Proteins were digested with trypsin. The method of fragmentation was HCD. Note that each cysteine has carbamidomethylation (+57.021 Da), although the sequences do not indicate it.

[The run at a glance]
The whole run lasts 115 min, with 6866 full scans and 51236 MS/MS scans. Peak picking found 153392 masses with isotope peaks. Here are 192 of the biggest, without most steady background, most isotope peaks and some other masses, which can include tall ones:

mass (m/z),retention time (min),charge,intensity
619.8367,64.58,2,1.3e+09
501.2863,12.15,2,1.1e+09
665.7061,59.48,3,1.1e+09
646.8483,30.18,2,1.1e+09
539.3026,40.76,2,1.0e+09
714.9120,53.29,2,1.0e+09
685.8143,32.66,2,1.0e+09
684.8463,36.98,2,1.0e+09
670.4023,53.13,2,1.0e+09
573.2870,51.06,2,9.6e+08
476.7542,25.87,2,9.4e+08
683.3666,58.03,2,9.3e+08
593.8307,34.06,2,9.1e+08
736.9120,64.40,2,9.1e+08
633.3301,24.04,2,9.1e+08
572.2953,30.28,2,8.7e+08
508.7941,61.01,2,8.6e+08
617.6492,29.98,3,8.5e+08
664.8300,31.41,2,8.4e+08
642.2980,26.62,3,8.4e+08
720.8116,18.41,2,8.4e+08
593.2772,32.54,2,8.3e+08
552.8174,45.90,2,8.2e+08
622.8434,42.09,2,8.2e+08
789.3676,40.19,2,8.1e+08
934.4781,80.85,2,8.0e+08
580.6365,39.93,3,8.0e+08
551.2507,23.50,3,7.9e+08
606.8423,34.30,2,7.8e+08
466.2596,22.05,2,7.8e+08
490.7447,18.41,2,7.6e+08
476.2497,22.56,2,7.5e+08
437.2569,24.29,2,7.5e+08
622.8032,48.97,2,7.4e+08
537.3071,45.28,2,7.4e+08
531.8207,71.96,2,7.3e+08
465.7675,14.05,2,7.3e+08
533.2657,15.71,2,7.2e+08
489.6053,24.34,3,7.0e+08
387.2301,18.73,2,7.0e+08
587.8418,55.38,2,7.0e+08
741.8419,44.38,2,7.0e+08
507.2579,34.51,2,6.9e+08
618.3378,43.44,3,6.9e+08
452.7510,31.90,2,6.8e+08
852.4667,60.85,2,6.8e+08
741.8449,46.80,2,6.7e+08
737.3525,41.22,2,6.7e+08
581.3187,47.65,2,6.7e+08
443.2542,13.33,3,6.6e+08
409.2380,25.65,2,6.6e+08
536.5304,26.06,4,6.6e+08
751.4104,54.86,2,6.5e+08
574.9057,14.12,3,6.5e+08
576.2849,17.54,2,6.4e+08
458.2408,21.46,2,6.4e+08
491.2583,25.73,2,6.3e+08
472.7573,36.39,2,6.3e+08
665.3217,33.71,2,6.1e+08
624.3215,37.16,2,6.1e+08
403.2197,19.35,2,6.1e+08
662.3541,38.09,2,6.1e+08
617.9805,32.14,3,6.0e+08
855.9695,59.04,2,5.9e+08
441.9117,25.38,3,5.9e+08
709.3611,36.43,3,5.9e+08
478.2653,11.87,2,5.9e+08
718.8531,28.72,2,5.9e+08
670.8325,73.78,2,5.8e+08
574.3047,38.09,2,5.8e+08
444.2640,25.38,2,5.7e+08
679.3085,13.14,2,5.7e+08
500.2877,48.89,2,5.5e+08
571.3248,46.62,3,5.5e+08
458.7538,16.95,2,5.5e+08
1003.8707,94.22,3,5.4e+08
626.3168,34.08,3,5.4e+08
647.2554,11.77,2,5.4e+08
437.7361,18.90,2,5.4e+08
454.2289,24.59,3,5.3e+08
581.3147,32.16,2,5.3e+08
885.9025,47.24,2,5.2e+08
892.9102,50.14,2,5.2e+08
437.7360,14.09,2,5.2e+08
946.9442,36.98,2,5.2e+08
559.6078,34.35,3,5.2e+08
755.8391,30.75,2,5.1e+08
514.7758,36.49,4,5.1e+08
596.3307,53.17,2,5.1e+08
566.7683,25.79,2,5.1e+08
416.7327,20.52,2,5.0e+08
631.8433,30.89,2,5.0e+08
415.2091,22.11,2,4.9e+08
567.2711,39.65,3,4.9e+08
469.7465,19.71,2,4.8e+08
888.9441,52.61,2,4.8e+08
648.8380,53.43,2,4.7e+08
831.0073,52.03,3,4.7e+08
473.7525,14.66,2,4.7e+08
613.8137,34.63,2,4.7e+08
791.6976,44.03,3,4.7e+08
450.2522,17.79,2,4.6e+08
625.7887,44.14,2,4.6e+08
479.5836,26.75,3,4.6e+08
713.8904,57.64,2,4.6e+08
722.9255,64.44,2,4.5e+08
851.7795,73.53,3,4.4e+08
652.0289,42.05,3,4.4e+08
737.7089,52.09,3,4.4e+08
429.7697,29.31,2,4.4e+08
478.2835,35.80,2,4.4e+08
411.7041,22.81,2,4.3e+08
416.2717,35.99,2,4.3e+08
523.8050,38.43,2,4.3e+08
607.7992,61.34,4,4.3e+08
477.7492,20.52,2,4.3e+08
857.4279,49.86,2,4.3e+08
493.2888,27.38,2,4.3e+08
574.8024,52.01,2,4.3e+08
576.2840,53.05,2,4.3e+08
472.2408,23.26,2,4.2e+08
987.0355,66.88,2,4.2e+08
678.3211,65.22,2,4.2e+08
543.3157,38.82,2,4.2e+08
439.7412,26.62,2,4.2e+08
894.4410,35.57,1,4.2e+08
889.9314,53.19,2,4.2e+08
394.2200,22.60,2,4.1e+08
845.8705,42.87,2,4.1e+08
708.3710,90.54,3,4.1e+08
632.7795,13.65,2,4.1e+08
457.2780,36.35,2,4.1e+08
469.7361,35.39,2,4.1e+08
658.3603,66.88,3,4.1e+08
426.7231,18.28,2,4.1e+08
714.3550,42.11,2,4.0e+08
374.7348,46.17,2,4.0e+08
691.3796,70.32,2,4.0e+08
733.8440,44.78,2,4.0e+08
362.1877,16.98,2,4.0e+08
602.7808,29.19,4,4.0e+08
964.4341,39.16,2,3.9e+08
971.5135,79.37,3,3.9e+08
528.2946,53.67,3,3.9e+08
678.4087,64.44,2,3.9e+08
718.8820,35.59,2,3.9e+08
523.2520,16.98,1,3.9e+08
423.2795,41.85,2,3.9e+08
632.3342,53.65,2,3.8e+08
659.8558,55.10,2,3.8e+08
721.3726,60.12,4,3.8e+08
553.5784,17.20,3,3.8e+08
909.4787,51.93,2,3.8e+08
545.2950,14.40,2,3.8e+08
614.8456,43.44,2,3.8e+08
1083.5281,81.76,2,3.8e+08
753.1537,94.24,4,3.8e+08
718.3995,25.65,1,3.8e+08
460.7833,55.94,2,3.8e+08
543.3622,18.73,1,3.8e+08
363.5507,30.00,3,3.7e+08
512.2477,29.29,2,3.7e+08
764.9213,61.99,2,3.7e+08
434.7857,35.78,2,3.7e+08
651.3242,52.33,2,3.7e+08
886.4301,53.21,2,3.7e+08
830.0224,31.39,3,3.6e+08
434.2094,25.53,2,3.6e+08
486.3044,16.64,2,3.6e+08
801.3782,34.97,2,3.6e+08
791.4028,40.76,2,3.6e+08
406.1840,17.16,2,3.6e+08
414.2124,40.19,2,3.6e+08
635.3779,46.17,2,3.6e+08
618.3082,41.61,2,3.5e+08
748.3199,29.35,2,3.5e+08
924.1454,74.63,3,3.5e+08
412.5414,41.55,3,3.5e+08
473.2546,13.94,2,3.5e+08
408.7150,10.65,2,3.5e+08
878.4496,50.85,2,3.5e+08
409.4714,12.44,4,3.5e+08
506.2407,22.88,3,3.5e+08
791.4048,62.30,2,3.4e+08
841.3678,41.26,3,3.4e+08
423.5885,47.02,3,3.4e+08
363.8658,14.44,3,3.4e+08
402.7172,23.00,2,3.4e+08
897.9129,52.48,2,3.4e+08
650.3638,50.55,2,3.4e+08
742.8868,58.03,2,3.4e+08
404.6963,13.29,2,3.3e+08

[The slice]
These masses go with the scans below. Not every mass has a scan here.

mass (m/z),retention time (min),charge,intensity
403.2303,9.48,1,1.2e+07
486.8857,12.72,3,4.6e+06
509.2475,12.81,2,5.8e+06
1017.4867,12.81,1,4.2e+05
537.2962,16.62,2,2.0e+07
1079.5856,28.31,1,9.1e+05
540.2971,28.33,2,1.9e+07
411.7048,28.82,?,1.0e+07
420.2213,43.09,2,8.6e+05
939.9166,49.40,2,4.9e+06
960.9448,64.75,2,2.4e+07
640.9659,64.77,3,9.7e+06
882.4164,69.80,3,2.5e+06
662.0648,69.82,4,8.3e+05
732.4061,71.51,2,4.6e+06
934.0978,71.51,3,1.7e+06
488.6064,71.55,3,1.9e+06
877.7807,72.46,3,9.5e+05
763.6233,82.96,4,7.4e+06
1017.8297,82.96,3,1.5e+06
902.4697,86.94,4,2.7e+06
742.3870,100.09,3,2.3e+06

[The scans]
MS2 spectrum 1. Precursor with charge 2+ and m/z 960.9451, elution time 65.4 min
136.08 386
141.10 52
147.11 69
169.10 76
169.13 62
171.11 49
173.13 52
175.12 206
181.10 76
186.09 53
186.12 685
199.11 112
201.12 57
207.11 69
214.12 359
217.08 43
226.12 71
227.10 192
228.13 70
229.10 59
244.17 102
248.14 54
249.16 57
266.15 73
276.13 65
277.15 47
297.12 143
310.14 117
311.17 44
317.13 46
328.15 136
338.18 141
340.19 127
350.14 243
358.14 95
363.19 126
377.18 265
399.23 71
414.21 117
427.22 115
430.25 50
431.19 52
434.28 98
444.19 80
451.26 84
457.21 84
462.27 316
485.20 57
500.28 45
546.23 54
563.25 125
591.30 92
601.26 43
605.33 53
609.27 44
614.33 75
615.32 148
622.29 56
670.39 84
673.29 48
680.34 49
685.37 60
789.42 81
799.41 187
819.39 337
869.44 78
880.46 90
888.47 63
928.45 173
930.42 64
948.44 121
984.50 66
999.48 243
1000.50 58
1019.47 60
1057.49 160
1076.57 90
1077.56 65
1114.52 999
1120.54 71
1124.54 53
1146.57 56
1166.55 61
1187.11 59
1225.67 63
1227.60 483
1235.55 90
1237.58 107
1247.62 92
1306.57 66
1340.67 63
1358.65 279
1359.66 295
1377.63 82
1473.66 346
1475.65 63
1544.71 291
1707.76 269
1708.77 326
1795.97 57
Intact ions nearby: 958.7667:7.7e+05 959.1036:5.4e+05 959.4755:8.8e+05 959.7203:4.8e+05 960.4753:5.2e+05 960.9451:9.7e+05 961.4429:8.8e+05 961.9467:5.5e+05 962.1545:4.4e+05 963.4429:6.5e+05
Sequences that fit:
- NVYADMLGEENAYLYR (99%)
Ion assignments:
1114.52	y9
186.12	a2
1227.60	y10
136.08	immonium Y
214.12	b2
1473.66	y12
1708.77	y14 M+1
1359.66	y11 M+1
1544.71	y13
1358.65	y11
1707.76	y14
377.18	b3
350.14	int. YAD
175.12	y1
799.41	y6
928.45	y7
1057.49	y8
338.18	y2
563.25	b5
451.26	y3
614.33	y4
685.37	y5
249.16	int. YL-28
186.09	int. NA
431.19	b4-17
171.11	int. LG
277.15	int. YL

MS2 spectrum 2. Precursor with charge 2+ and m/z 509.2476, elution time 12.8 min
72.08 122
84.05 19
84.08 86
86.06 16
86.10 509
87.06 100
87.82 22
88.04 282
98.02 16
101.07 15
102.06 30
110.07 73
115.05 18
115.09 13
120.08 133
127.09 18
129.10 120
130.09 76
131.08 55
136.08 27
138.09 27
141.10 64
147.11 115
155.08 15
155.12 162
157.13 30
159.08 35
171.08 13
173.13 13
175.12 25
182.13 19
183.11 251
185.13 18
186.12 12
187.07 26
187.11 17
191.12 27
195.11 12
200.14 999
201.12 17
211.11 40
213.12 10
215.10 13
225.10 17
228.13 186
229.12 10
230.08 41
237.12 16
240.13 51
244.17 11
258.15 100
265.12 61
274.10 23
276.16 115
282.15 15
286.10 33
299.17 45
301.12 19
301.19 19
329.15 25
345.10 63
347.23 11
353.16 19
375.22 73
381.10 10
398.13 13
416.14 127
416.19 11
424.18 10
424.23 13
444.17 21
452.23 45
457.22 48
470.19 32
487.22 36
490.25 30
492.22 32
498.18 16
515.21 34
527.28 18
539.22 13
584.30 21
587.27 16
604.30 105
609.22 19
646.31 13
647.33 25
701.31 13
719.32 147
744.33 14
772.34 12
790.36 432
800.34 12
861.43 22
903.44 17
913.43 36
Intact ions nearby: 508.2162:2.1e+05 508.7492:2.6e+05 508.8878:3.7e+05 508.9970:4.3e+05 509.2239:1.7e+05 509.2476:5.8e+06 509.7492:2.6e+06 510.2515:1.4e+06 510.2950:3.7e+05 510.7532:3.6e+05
Sequences that fit:
- NLADNDVEK (99%)
Ion assignments:
200.14	a2
86.10	immonium L/I
790.36	y7
88.04	immonium D
228.13	b2
719.32	y6
416.14	int. ADND
72.08	immonium V
129.10	y1-18
276.16	y2
147.11	y1
604.30	y5
87.06	a1
258.15	y2-18
84.08	immonium K-17
130.09	y1-17
375.22	y3
345.10	int. DND
299.17	b3
452.23	y8^2
230.08	int. DN
211.11	b2-17
159.08	int. AD-28
157.13	int. LA-28
102.06	immonium E
490.25	y4
187.07	int. AD
329.15	int. NDV
444.17	int. DNDV
301.12	int. ADN
84.05	immonium E-18
185.13	int. LA
187.11	int. DV-28
903.44	y8
201.12	int. VE-28
587.27	y5-17
282.15	b3-17
701.31	y6-18
215.10	int. DV
772.34	y7-18
229.12	int. VE

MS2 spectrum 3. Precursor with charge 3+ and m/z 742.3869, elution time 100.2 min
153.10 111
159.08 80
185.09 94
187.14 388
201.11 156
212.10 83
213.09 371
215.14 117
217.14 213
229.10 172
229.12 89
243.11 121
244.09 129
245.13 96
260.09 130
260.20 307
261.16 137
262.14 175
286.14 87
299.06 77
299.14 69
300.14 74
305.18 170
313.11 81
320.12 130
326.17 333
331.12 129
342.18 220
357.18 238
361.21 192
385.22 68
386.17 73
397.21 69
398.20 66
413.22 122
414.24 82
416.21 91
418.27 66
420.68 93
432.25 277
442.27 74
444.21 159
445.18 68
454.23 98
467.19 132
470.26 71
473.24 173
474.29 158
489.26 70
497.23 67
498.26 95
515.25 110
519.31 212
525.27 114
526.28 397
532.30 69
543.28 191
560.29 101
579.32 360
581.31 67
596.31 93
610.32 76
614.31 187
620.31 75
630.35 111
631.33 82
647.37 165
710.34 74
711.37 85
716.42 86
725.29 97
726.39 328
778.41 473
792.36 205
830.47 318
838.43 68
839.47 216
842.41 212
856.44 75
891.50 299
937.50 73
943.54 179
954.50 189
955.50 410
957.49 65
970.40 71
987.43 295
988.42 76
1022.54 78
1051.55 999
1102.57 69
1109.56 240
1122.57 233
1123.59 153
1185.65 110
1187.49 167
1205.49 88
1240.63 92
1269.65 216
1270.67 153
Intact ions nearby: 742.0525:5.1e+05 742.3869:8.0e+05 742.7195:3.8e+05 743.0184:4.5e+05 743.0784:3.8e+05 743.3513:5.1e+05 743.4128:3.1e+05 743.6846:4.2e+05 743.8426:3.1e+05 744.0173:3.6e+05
Sequences that fit: no peptide assigned
Several fragments fit a peptide of similar m/z: SPNSPMEPFMSMIMQTLASK (3+, m/z 743.02): b2 185.09, b3 299.14, y3 305.18, b4 386.17, y4 418.27, y5 519.31, y6 647.37, y7 778.41, b9 987.43, y9 1022.54, b11 1205.49

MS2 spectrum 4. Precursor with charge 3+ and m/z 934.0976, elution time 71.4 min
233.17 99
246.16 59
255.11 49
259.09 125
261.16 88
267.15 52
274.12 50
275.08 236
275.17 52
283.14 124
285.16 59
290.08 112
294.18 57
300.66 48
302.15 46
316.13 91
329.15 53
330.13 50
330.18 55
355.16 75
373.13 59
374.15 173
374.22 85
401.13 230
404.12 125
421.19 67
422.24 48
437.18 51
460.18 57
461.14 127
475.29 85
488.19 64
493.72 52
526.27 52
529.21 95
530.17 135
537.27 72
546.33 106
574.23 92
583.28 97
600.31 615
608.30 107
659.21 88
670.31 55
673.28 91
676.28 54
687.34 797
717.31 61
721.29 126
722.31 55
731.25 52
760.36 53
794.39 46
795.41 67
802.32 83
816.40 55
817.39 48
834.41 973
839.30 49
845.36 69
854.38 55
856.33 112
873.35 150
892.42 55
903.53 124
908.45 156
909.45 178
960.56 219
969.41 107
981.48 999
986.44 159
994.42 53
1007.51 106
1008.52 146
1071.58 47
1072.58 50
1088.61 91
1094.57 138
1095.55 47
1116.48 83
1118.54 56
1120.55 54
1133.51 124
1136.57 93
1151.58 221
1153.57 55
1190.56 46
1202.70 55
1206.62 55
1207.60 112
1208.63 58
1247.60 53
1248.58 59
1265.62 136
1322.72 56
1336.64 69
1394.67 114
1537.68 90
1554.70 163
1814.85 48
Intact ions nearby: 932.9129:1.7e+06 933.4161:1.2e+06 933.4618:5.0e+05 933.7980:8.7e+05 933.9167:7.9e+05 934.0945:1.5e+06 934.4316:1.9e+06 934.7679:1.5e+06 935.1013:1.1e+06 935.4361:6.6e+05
Sequences that fit:
- NCVNGQEAIFICENGLFFSPEQAR (99%)
Ion assignments:
981.48	y8
834.41	y7
687.34	y6
600.31	y5
275.08	b2
1151.58	y10
374.15	b3
1554.70	y13
986.44	b9
873.35	b8
1094.57	y9
1265.62	y11
461.14	int. CENG
404.12	int. CEN
1133.51	b10
1394.67	y12
856.33	b8-17
290.08	int. CE
969.41	b9-17
233.17	int. IF-28
583.28	y5-17
673.28	b6
1537.68	y13-17
261.16	int. IF
374.22	y3
802.32	b7
1116.48	b10-17
355.16	int. PEQ
845.36	a8
421.19	int. FIC
488.19	b4
285.16	int. NGL
1248.58	y11-17
246.16	y2
670.31	y6-17
816.40	y7-18
1247.60	y11-18
329.15	int. QEA
274.12	int. IC
300.66	y5^2
1814.85	y15
817.39	y7-17
Probable co-eluting peptide: NGTETDAYAAVGDNAFLQGPFIATVQK (3+, m/z 933.46): y2 275.17, y4 475.29, y5 546.33, y8 903.53, y10 1088.61

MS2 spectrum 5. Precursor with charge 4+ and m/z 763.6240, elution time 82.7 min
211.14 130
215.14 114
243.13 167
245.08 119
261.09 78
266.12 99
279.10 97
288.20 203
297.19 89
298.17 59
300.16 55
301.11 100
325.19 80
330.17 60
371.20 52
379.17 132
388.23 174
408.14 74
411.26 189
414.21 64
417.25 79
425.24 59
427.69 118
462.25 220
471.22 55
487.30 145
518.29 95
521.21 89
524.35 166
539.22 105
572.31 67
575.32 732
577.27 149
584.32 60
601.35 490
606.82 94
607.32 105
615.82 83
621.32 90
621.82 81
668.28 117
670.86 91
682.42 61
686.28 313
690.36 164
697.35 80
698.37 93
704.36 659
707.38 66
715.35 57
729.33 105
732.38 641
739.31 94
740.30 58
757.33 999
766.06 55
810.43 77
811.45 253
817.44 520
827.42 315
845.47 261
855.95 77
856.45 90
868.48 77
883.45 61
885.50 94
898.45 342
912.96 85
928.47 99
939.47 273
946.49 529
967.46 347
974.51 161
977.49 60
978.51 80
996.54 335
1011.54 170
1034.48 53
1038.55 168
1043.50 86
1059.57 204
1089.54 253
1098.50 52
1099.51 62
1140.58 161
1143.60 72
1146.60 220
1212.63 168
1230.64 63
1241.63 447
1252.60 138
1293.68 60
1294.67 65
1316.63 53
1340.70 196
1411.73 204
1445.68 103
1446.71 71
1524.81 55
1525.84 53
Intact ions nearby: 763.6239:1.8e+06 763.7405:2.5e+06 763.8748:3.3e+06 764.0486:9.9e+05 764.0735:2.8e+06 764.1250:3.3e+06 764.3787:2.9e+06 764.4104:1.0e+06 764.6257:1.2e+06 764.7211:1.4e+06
Sequences that fit:
- HQEGSFAPLMENGELAVTEIAHIDTWR (99%)
Ion assignments:
757.33	b7
1241.63	y10
967.46	b9
898.45	y7
827.42	y6
939.47	a9
462.25	y3
1411.73	y12
1340.70	y11
1011.54	y8
690.36	y5
1140.58	y9
577.27	y4
379.17	b7^2
427.69	b8^2
668.28	b6-18
539.22	b5
729.33	a7
301.11	int. ENG
266.12	b2
739.31	b7-18
670.86	y11^2
621.32	y10^2
856.45	y15^2 M+1
521.21	b5-18
912.96	y16^2
855.95	y15^2
1099.51	b10 M+1
330.17	int. VTE
977.49	y17^2
740.30	b7-17
1524.81	y13
471.22	int. PLME
300.16	y7^3
1098.50	b10
Probable co-eluting peptide: IPTVISAEGQFSLELEGTELR (3+, m/z 763.74): b2 211.14, y2 288.20, b4 411.26, y3 417.25, y4 518.29, b5 524.35, y5 575.32, y6 704.36, b8 811.45, y7 817.44, b9 868.48, y8 946.49, b10 996.54, y9 1059.57, b11 1143.60, y10 1146.60, b12 1230.64

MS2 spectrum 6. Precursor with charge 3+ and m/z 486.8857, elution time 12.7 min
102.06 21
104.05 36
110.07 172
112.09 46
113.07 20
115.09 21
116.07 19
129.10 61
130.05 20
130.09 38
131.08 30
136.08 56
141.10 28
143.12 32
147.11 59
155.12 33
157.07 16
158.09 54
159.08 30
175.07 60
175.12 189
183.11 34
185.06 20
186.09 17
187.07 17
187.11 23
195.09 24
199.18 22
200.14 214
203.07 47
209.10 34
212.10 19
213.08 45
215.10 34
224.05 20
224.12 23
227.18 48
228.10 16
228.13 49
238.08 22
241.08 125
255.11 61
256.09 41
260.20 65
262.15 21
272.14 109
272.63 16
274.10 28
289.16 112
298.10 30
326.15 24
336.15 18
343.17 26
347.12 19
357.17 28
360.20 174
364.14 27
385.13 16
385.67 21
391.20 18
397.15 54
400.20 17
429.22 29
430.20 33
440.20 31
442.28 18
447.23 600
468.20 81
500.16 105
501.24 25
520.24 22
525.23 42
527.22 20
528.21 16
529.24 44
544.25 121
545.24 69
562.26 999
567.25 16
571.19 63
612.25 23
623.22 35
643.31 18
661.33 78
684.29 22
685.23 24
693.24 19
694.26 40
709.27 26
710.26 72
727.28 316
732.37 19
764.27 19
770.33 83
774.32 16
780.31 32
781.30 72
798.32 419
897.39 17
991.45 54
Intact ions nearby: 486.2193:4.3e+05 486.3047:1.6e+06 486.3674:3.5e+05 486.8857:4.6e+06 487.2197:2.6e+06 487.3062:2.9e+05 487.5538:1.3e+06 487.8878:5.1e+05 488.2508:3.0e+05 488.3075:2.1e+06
Sequences that fit: unknown

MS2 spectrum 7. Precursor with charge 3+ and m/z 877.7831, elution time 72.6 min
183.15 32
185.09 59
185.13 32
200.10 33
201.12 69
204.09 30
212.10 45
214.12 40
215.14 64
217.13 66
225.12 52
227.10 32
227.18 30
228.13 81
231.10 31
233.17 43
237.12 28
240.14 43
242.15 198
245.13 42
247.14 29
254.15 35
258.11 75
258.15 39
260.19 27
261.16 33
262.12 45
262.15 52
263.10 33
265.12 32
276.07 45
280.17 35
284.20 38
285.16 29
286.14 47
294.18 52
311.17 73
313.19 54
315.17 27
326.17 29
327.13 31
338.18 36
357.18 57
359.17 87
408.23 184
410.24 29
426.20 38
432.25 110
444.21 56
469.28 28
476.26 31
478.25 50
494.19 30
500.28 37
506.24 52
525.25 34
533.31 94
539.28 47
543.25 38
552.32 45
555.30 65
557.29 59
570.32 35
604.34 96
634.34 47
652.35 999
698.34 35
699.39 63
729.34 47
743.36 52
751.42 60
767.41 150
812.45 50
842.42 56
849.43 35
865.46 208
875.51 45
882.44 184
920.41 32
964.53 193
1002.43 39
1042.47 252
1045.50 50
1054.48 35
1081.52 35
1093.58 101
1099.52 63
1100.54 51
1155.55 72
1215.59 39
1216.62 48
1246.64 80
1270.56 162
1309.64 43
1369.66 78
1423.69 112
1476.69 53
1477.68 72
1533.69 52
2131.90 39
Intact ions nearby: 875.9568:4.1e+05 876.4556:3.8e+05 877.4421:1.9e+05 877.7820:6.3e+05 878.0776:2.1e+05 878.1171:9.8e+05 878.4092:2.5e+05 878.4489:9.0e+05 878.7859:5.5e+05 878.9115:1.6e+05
Sequences that fit:
- LQAGTVFINTYNDTEVNVPFGGFK (90%)
Ion assignments:
652.35	y6
865.46	y8
242.15	b2
964.53	y9
408.23	y4
1423.69	y13
1093.58	y10
359.17	int. PFGG
311.17	int. NVP
555.30	y5
751.42	y7
444.21	int. TEVN
313.19	b3
506.24	int. PFGGF
294.18	y2
225.12	b2-17
262.12	int. FGG
552.32	b6-18
1309.64	y12
240.14	int. GTV-18
258.15	int. GTV
570.32	b6
410.24	int. VNVP

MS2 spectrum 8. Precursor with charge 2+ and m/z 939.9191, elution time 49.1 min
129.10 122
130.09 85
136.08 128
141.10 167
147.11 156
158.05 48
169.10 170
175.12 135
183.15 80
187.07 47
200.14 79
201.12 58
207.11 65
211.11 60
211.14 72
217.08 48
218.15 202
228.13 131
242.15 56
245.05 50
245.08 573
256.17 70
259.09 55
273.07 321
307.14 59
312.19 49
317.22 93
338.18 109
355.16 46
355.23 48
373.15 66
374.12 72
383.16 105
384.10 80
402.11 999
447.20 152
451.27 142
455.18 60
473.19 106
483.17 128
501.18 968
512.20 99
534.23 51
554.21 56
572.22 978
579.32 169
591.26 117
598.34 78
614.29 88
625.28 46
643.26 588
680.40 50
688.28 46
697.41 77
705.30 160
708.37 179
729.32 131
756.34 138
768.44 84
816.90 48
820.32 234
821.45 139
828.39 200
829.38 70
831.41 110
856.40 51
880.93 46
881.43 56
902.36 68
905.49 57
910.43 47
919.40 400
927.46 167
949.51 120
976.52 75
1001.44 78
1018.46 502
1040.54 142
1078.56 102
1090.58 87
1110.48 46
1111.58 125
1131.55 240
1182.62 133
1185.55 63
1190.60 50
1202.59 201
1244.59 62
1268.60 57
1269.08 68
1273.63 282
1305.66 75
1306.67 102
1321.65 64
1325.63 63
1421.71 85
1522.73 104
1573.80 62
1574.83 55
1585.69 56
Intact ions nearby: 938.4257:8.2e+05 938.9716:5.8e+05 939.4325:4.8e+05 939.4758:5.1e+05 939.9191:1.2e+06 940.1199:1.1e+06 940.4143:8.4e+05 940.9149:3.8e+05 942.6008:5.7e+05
Sequences that fit: unknown

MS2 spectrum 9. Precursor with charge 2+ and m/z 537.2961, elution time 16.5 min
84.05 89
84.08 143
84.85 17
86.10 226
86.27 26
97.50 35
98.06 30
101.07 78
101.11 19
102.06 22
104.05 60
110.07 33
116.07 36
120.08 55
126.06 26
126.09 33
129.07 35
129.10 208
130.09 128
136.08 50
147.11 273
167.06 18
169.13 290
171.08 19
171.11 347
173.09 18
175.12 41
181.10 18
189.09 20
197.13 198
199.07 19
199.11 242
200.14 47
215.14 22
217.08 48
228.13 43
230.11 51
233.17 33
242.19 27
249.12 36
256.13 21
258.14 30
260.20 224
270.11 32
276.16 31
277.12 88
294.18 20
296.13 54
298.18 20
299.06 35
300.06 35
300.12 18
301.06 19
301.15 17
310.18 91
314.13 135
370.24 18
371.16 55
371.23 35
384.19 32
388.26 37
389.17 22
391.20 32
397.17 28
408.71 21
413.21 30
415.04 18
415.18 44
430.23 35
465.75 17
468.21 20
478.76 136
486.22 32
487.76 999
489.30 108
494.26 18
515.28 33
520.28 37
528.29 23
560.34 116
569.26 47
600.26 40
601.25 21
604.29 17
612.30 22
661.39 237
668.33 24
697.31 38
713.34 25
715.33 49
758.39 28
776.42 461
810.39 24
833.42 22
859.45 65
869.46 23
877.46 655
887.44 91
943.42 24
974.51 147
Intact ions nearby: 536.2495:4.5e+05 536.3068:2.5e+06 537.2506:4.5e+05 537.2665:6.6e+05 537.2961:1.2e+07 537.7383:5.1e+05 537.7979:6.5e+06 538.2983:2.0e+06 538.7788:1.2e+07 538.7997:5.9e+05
Sequences that fit:
- VPTDTATQLK (99%)
Ion assignments:
487.76	y9^2
877.46	y8
776.42	y7
171.11	int. PT-28
169.13	a2
147.11	y1
199.11	int. PT
661.39	y6
86.10	immonium L/I
260.20	y2
129.10	y1-18
197.13	b2
974.51	y9
84.08	immonium K-17
478.76	y9-18^2
314.13	int. PTD
130.09	y1-17
560.34	y5
489.30	y4
84.05	immonium Q-17
101.07	immonium Q
859.45	y8-18
296.13	int. PTD-18
230.11	int. TQ
217.08	int. TD
415.18	int. PTDT
388.26	y3
430.23	y8-18^2
371.23	y3-17
486.22	int. PTDTA
413.21	b4
242.19	y2-18
668.33	b7-18
528.29	p-18^2
389.17	int. TDTA
298.18	b3
189.09	int. TD-28
199.07	int. TD-18
101.11	immonium K
173.09	int. TA
181.10	int. PT-18
370.24	y3-18
301.15	int. ATQ

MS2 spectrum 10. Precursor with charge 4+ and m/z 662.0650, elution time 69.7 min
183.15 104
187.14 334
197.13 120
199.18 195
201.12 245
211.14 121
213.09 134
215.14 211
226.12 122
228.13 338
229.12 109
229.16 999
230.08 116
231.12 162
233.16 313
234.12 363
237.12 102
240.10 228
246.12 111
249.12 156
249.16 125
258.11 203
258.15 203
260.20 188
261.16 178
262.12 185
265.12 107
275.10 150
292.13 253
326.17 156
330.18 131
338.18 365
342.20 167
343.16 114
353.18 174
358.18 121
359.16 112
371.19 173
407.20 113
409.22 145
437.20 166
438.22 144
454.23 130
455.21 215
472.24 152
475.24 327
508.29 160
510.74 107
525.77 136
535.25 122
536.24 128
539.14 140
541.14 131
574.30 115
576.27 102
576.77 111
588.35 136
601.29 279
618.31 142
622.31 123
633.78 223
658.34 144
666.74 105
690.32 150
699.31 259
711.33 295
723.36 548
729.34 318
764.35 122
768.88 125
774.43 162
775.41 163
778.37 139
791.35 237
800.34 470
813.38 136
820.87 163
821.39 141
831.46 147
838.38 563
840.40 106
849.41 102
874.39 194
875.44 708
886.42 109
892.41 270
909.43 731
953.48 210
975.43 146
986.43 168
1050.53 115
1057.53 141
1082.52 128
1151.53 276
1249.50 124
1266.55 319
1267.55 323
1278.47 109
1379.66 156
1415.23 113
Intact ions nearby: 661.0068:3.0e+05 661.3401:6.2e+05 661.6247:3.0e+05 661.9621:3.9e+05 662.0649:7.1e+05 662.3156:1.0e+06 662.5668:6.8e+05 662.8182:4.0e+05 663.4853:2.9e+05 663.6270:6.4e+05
Sequences that fit:
- QEITEQYLNFLDNQADTFHYR (98%)
Ion assignments:
909.43	y7
838.38	y6
723.36	y5
338.18	y2
475.24	y3
1267.55	y10 M+1
1266.55	y10
729.34	b6
711.33	b6-18
601.29	b5
1151.53	y9
892.41	b7
240.10	b2-18
633.78	y10^2
455.21	y7^2
258.11	b2
874.39	b7-18
353.18	b3-18
371.19	b3
820.87	y13^2
472.24	b4
690.32	y11^2
454.23	b4-18
622.31	y4
343.16	int. LDN
359.16	int. TEQ
576.77	y9^2 M+1
510.74	y8-17^2
576.27	y9^2

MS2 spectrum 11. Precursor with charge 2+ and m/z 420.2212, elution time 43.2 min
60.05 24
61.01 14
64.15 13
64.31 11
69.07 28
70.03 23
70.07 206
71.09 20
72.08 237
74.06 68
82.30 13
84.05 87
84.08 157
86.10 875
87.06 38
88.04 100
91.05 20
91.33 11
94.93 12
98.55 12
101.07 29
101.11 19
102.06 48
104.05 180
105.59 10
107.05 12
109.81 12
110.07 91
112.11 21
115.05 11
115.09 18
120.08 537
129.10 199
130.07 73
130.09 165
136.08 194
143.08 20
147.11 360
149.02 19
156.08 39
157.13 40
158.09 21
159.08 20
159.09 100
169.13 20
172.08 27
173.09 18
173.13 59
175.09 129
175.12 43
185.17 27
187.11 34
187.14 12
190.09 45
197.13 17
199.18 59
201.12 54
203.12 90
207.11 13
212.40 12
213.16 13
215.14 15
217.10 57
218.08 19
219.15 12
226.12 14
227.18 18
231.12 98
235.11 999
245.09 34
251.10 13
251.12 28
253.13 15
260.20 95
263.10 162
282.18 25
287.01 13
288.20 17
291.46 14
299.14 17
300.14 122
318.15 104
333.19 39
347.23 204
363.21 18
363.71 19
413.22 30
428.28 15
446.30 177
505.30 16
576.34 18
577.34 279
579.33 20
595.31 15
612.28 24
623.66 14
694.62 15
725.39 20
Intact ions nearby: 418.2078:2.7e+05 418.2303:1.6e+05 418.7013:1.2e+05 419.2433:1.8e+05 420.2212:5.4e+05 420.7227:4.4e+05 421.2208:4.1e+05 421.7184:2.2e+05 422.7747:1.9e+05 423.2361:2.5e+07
Sequences that fit:
- DFMVSIK (98%)
Ion assignments:
235.11	a2
86.10	immonium L/I
120.08	immonium F
147.11	y1
577.34	y5
72.08	immonium V
347.23	y3
129.10	y1-18
104.05	immonium M
446.30	y4
130.09	y1-17
263.10	b2
84.08	immonium K-17
300.14	int. MVS-18
318.15	int. MVS
88.04	a1
231.12	int. MV
260.20	y2
203.12	int. MV-28
173.13	int. SI-28
201.12	int. SI
245.09	b2-18
187.11	int. VS
60.05	immonium S
101.11	immonium K
215.14	y4-17^2

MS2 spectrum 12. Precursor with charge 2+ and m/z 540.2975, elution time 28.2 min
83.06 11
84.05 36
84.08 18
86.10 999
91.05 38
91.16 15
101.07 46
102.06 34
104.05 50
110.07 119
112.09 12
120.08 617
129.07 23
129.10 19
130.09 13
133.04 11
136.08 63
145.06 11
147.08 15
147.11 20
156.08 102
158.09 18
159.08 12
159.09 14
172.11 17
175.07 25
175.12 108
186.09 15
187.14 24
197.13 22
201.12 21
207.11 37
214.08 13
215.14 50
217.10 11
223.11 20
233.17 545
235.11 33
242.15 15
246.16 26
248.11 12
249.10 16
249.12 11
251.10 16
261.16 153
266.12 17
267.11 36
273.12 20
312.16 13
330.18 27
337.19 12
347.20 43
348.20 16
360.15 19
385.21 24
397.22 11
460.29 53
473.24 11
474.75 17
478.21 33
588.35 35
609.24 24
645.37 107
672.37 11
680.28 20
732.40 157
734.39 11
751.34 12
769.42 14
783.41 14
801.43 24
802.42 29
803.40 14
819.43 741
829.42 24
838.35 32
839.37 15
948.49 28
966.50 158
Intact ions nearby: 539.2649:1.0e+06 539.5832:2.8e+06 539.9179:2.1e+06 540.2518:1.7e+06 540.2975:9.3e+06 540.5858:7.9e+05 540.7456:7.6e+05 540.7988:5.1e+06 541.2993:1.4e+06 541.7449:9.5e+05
Sequences that fit:
- IFSSGQLTAR (99%)
Ion assignments:
86.10	immonium L/I
819.43	y8
120.08	immonium F
233.17	a2
966.50	y9
732.40	y7
261.16	b2
175.12	y1
645.37	y6
460.29	y4
215.14	int. LT
101.07	immonium Q
347.20	y3
207.11	int. FS-28
84.05	immonium Q-17
588.35	y5
235.11	int. FS
948.49	y9-18
330.18	b3-18
246.16	y2
175.07	int. SS
801.43	y8-18
187.14	int. LT-28
197.13	int. LT-18
273.12	int. SGQ
360.15	int. SSGQ
158.09	y1-17
474.75	y9-18^2
348.20	b3
147.08	int. SS-28
242.15	int. QL
186.09	int. GQ
112.09	immonium R-17
145.06	int. SG
217.10	int. FS-18

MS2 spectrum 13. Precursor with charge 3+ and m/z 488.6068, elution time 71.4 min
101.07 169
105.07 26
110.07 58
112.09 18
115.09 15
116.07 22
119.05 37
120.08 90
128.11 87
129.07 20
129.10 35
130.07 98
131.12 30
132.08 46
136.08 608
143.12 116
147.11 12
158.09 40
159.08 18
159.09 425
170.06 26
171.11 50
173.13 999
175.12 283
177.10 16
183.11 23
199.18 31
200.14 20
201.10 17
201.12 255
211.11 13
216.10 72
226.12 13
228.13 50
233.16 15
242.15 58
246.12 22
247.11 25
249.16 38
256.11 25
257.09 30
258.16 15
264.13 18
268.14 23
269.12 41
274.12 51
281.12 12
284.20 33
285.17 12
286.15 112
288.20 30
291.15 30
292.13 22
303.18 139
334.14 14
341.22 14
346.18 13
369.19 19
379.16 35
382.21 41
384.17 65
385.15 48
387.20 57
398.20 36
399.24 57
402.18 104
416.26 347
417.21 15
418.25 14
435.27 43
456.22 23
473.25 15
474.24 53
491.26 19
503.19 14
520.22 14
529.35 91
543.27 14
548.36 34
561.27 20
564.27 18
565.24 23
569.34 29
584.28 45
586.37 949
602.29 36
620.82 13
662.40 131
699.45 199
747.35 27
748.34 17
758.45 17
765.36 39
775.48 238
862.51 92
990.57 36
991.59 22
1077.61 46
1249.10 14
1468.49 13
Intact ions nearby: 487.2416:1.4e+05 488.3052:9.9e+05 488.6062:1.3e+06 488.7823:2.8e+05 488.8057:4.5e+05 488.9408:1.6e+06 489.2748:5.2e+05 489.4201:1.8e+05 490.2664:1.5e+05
Sequences that fit:
- TVWSQYLGILQR (99%)
Ion assignments:
173.13	a2
586.37	y5
136.08	immonium Y
159.09	immonium W
416.26	y3
175.12	y1
201.12	b2
699.45	y6
101.07	immonium Q
303.18	y2
143.12	int. LG-28
286.15	y2-17
402.18	int. WSQ
862.51	y7
529.35	y4
216.10	int. SQ
384.17	int. WSQ-18
242.15	int. LQ
399.24	y3-17
387.20	b3
474.24	b4
274.12	int. WS
171.11	int. LG
1077.61	y9
584.28	b5-18
158.09	y1-17
765.36	b6
602.29	b5
990.57	y8
379.16	int. SQY
284.20	int. LGI
569.34	y5-17
747.35	b6-18
256.11	int. WS-18
183.11	b2-18
456.22	b4-18
565.24	int. WSQY
246.12	int. WS-28
292.13	int. QY
369.19	b3-18
264.13	int. QY-28
112.09	immonium R-17
748.34	b6-17
285.17	y2-18

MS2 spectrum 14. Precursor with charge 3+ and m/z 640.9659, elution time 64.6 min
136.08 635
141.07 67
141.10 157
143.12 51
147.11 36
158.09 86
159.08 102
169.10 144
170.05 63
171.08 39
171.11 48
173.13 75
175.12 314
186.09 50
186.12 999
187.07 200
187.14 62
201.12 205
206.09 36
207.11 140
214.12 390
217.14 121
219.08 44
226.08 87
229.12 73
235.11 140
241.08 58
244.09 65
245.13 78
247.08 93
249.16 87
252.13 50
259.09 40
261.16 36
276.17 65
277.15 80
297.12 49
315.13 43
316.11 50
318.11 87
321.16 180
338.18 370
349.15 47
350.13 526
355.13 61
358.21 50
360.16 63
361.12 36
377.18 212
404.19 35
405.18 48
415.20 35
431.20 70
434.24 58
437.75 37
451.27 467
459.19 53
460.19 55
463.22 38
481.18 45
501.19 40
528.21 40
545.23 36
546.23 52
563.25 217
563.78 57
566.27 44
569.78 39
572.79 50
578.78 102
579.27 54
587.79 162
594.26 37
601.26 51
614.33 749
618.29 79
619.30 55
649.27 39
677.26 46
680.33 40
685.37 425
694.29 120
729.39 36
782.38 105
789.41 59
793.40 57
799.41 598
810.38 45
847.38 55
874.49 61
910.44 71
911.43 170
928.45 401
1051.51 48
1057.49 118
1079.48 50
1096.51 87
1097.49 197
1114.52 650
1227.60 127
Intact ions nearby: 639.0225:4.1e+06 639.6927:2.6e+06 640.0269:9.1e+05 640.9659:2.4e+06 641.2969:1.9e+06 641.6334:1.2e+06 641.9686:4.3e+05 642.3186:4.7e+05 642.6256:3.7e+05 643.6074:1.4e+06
Same neutral mass as scan 1, at another charge. Recurring here: scan 1's y3, y4, y5, y6, y7, y8, y9 and y10.
Sequences that fit:
- NVYADMLGEENAYLYR (99%)
Ion assignments:
186.12	a2
614.33	y4
1114.52	y9
136.08	immonium Y
799.41	y6
350.13	int. YAD
451.27	y3
685.37	y5
928.45	y7
214.12	b2
338.18	y2
175.12	y1
563.25	b5
377.18	b3
187.07	int. AD
1097.49	y9-17
321.16	y2-17
911.43	y7-17
235.11	int. YA
207.11	int. YA-28
1227.60	y10
694.29	b6
1057.49	y8
782.38	y6-17
159.08	int. AD-28
247.08	int. DM
1096.51	y9-18
249.16	int. YL-28
226.08	int. EN-18
318.11	int. ADM
158.09	y1-17
277.15	int. YL
910.44	y7-18
431.20	b4-17
244.09	int. EN
360.16	b3-17
241.08	int. EE-18
434.24	y3-17
143.12	int. LG-28
316.11	int. GEE
186.09	int. NA
297.12	int. ENA-18
171.11	int. LG
349.15	int. NAY
677.26	b6-17
481.18	int. YADM
219.08	int. DM-28
315.13	int. ENA
259.09	int. EE

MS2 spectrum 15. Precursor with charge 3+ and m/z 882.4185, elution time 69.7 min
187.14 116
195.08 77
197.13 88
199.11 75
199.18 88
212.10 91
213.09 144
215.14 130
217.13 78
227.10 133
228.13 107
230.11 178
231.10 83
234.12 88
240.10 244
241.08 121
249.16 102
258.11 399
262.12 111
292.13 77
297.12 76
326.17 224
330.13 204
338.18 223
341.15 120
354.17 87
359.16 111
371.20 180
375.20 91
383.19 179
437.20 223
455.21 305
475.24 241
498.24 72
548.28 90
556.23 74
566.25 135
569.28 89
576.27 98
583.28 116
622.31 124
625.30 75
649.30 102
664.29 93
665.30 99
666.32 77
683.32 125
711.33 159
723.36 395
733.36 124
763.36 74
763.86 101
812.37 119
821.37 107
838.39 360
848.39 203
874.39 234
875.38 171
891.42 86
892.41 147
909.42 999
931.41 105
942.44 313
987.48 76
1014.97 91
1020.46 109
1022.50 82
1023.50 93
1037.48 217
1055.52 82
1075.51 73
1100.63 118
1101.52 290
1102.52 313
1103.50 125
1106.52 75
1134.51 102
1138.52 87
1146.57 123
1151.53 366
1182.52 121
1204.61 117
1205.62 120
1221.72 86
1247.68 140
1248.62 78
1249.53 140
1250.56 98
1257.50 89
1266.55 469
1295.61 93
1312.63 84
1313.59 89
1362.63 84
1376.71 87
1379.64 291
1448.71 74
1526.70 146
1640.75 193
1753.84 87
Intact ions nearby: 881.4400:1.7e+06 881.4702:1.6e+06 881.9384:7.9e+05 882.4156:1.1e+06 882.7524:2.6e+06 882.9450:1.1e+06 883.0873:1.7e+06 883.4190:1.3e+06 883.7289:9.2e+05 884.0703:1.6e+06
The same neutral mass as scan 10, in a different charge state and at about the same time. Recurring here: that scan's y4, y5, y6, y7, y7^2, y9, y9^2 and y10.
Sequences that fit:
- QEITEQYLNFLDNQADTFHYR (99%)
Ion assignments:
909.42	y7
1266.55	y10
258.11	b2
723.36	y5
1151.53	y9
838.39	y6
1102.52	b9-17
455.21	y7^2
1379.64	y11
1101.52	b9-18
240.10	b2-18
475.24	y3
874.39	b7-18
338.18	y2
1037.48	y8
1640.75	y13
371.20	b3
230.11	a2
875.38	b7-17
711.33	b6-18
892.41	b7
1526.70	y12
213.09	int. TE-18
1249.53	y10-17
215.14	int. IT
622.31	y4
241.08	b2-17
341.15	int. TEQ-18
812.37	y13-17^2
187.14	int. IT-28
583.28	b5-18
262.12	int. NF
359.16	int. TEQ
1020.46	y8-17
228.13	int. LN
763.86	y12^2
576.27	y9^2
375.20	int. LNF
234.12	int. NF-28
197.13	int. IT-18
1753.84	y14
354.17	b3-17
891.42	y7-18
231.10	int. TE
292.13	int. QY
987.48	b8-18

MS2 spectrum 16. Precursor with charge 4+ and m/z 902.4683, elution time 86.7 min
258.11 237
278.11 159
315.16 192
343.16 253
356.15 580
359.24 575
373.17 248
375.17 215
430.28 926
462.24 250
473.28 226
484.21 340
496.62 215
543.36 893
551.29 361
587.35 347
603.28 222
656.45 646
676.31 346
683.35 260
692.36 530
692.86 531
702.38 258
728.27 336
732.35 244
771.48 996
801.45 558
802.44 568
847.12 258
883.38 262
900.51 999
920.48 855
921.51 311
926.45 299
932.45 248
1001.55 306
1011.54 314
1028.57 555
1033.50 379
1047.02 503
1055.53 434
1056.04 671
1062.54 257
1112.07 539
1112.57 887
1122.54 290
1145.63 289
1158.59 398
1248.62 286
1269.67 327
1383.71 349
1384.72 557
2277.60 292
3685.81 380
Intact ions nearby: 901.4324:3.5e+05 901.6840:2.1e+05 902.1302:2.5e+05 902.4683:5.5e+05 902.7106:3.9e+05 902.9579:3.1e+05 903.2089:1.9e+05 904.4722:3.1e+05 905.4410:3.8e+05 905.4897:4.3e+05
Sequences that fit:
- IDNFWQTAFLNHHLLSTAIPEEQEDLLAALR via the M+1 peak (85%)
- other (15%)
Ion assignments:
900.51	y8
771.48	y7
430.28	y4
543.36	y5
1112.57	b19^2 M+1
1056.04	b18^2 M+1
656.45	y6
356.15	int. PEE
359.24	y3
1384.72	y12 M+1
1028.57	y9
1112.07	b19^2
692.86	y12^2 M+1
692.36	y12^2
1047.02	b18-17^2
1055.53	b18^2
1383.71	y12
676.31	b5
484.21	int. PEEQ
728.27	int. PEEQED
683.35	y12-18^2
343.16	b3
258.11	int. EQ
315.16	a3

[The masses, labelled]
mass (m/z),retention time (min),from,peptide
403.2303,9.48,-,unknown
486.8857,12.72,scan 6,unknown
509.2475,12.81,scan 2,NLADNDVEK
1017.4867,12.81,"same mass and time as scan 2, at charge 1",NLADNDVEK
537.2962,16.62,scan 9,VPTDTATQLK
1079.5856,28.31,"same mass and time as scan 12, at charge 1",IFSSGQLTAR
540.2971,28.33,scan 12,IFSSGQLTAR
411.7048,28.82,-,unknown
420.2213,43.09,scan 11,DFMVSIK
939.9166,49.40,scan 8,unknown
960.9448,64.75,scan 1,NVYADMLGEENAYLYR
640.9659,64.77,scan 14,NVYADMLGEENAYLYR
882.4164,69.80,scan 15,QEITEQYLNFLDNQADTFHYR
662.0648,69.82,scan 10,QEITEQYLNFLDNQADTFHYR
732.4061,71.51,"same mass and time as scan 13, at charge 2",TVWSQYLGILQR
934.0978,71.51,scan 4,NCVNGQEAIFICENGLFFSPEQAR
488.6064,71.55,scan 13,TVWSQYLGILQR
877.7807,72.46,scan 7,LQAGTVFINTYNDTEVNVPFGGFK
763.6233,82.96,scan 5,HQEGSFAPLMENGELAVTEIAHIDTWR
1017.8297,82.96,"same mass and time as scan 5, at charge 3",HQEGSFAPLMENGELAVTEIAHIDTWR
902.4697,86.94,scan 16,IDNFWQTAFLNHHLLSTAIPEEQEDLLAALR via the M+1 peak
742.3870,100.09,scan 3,unknown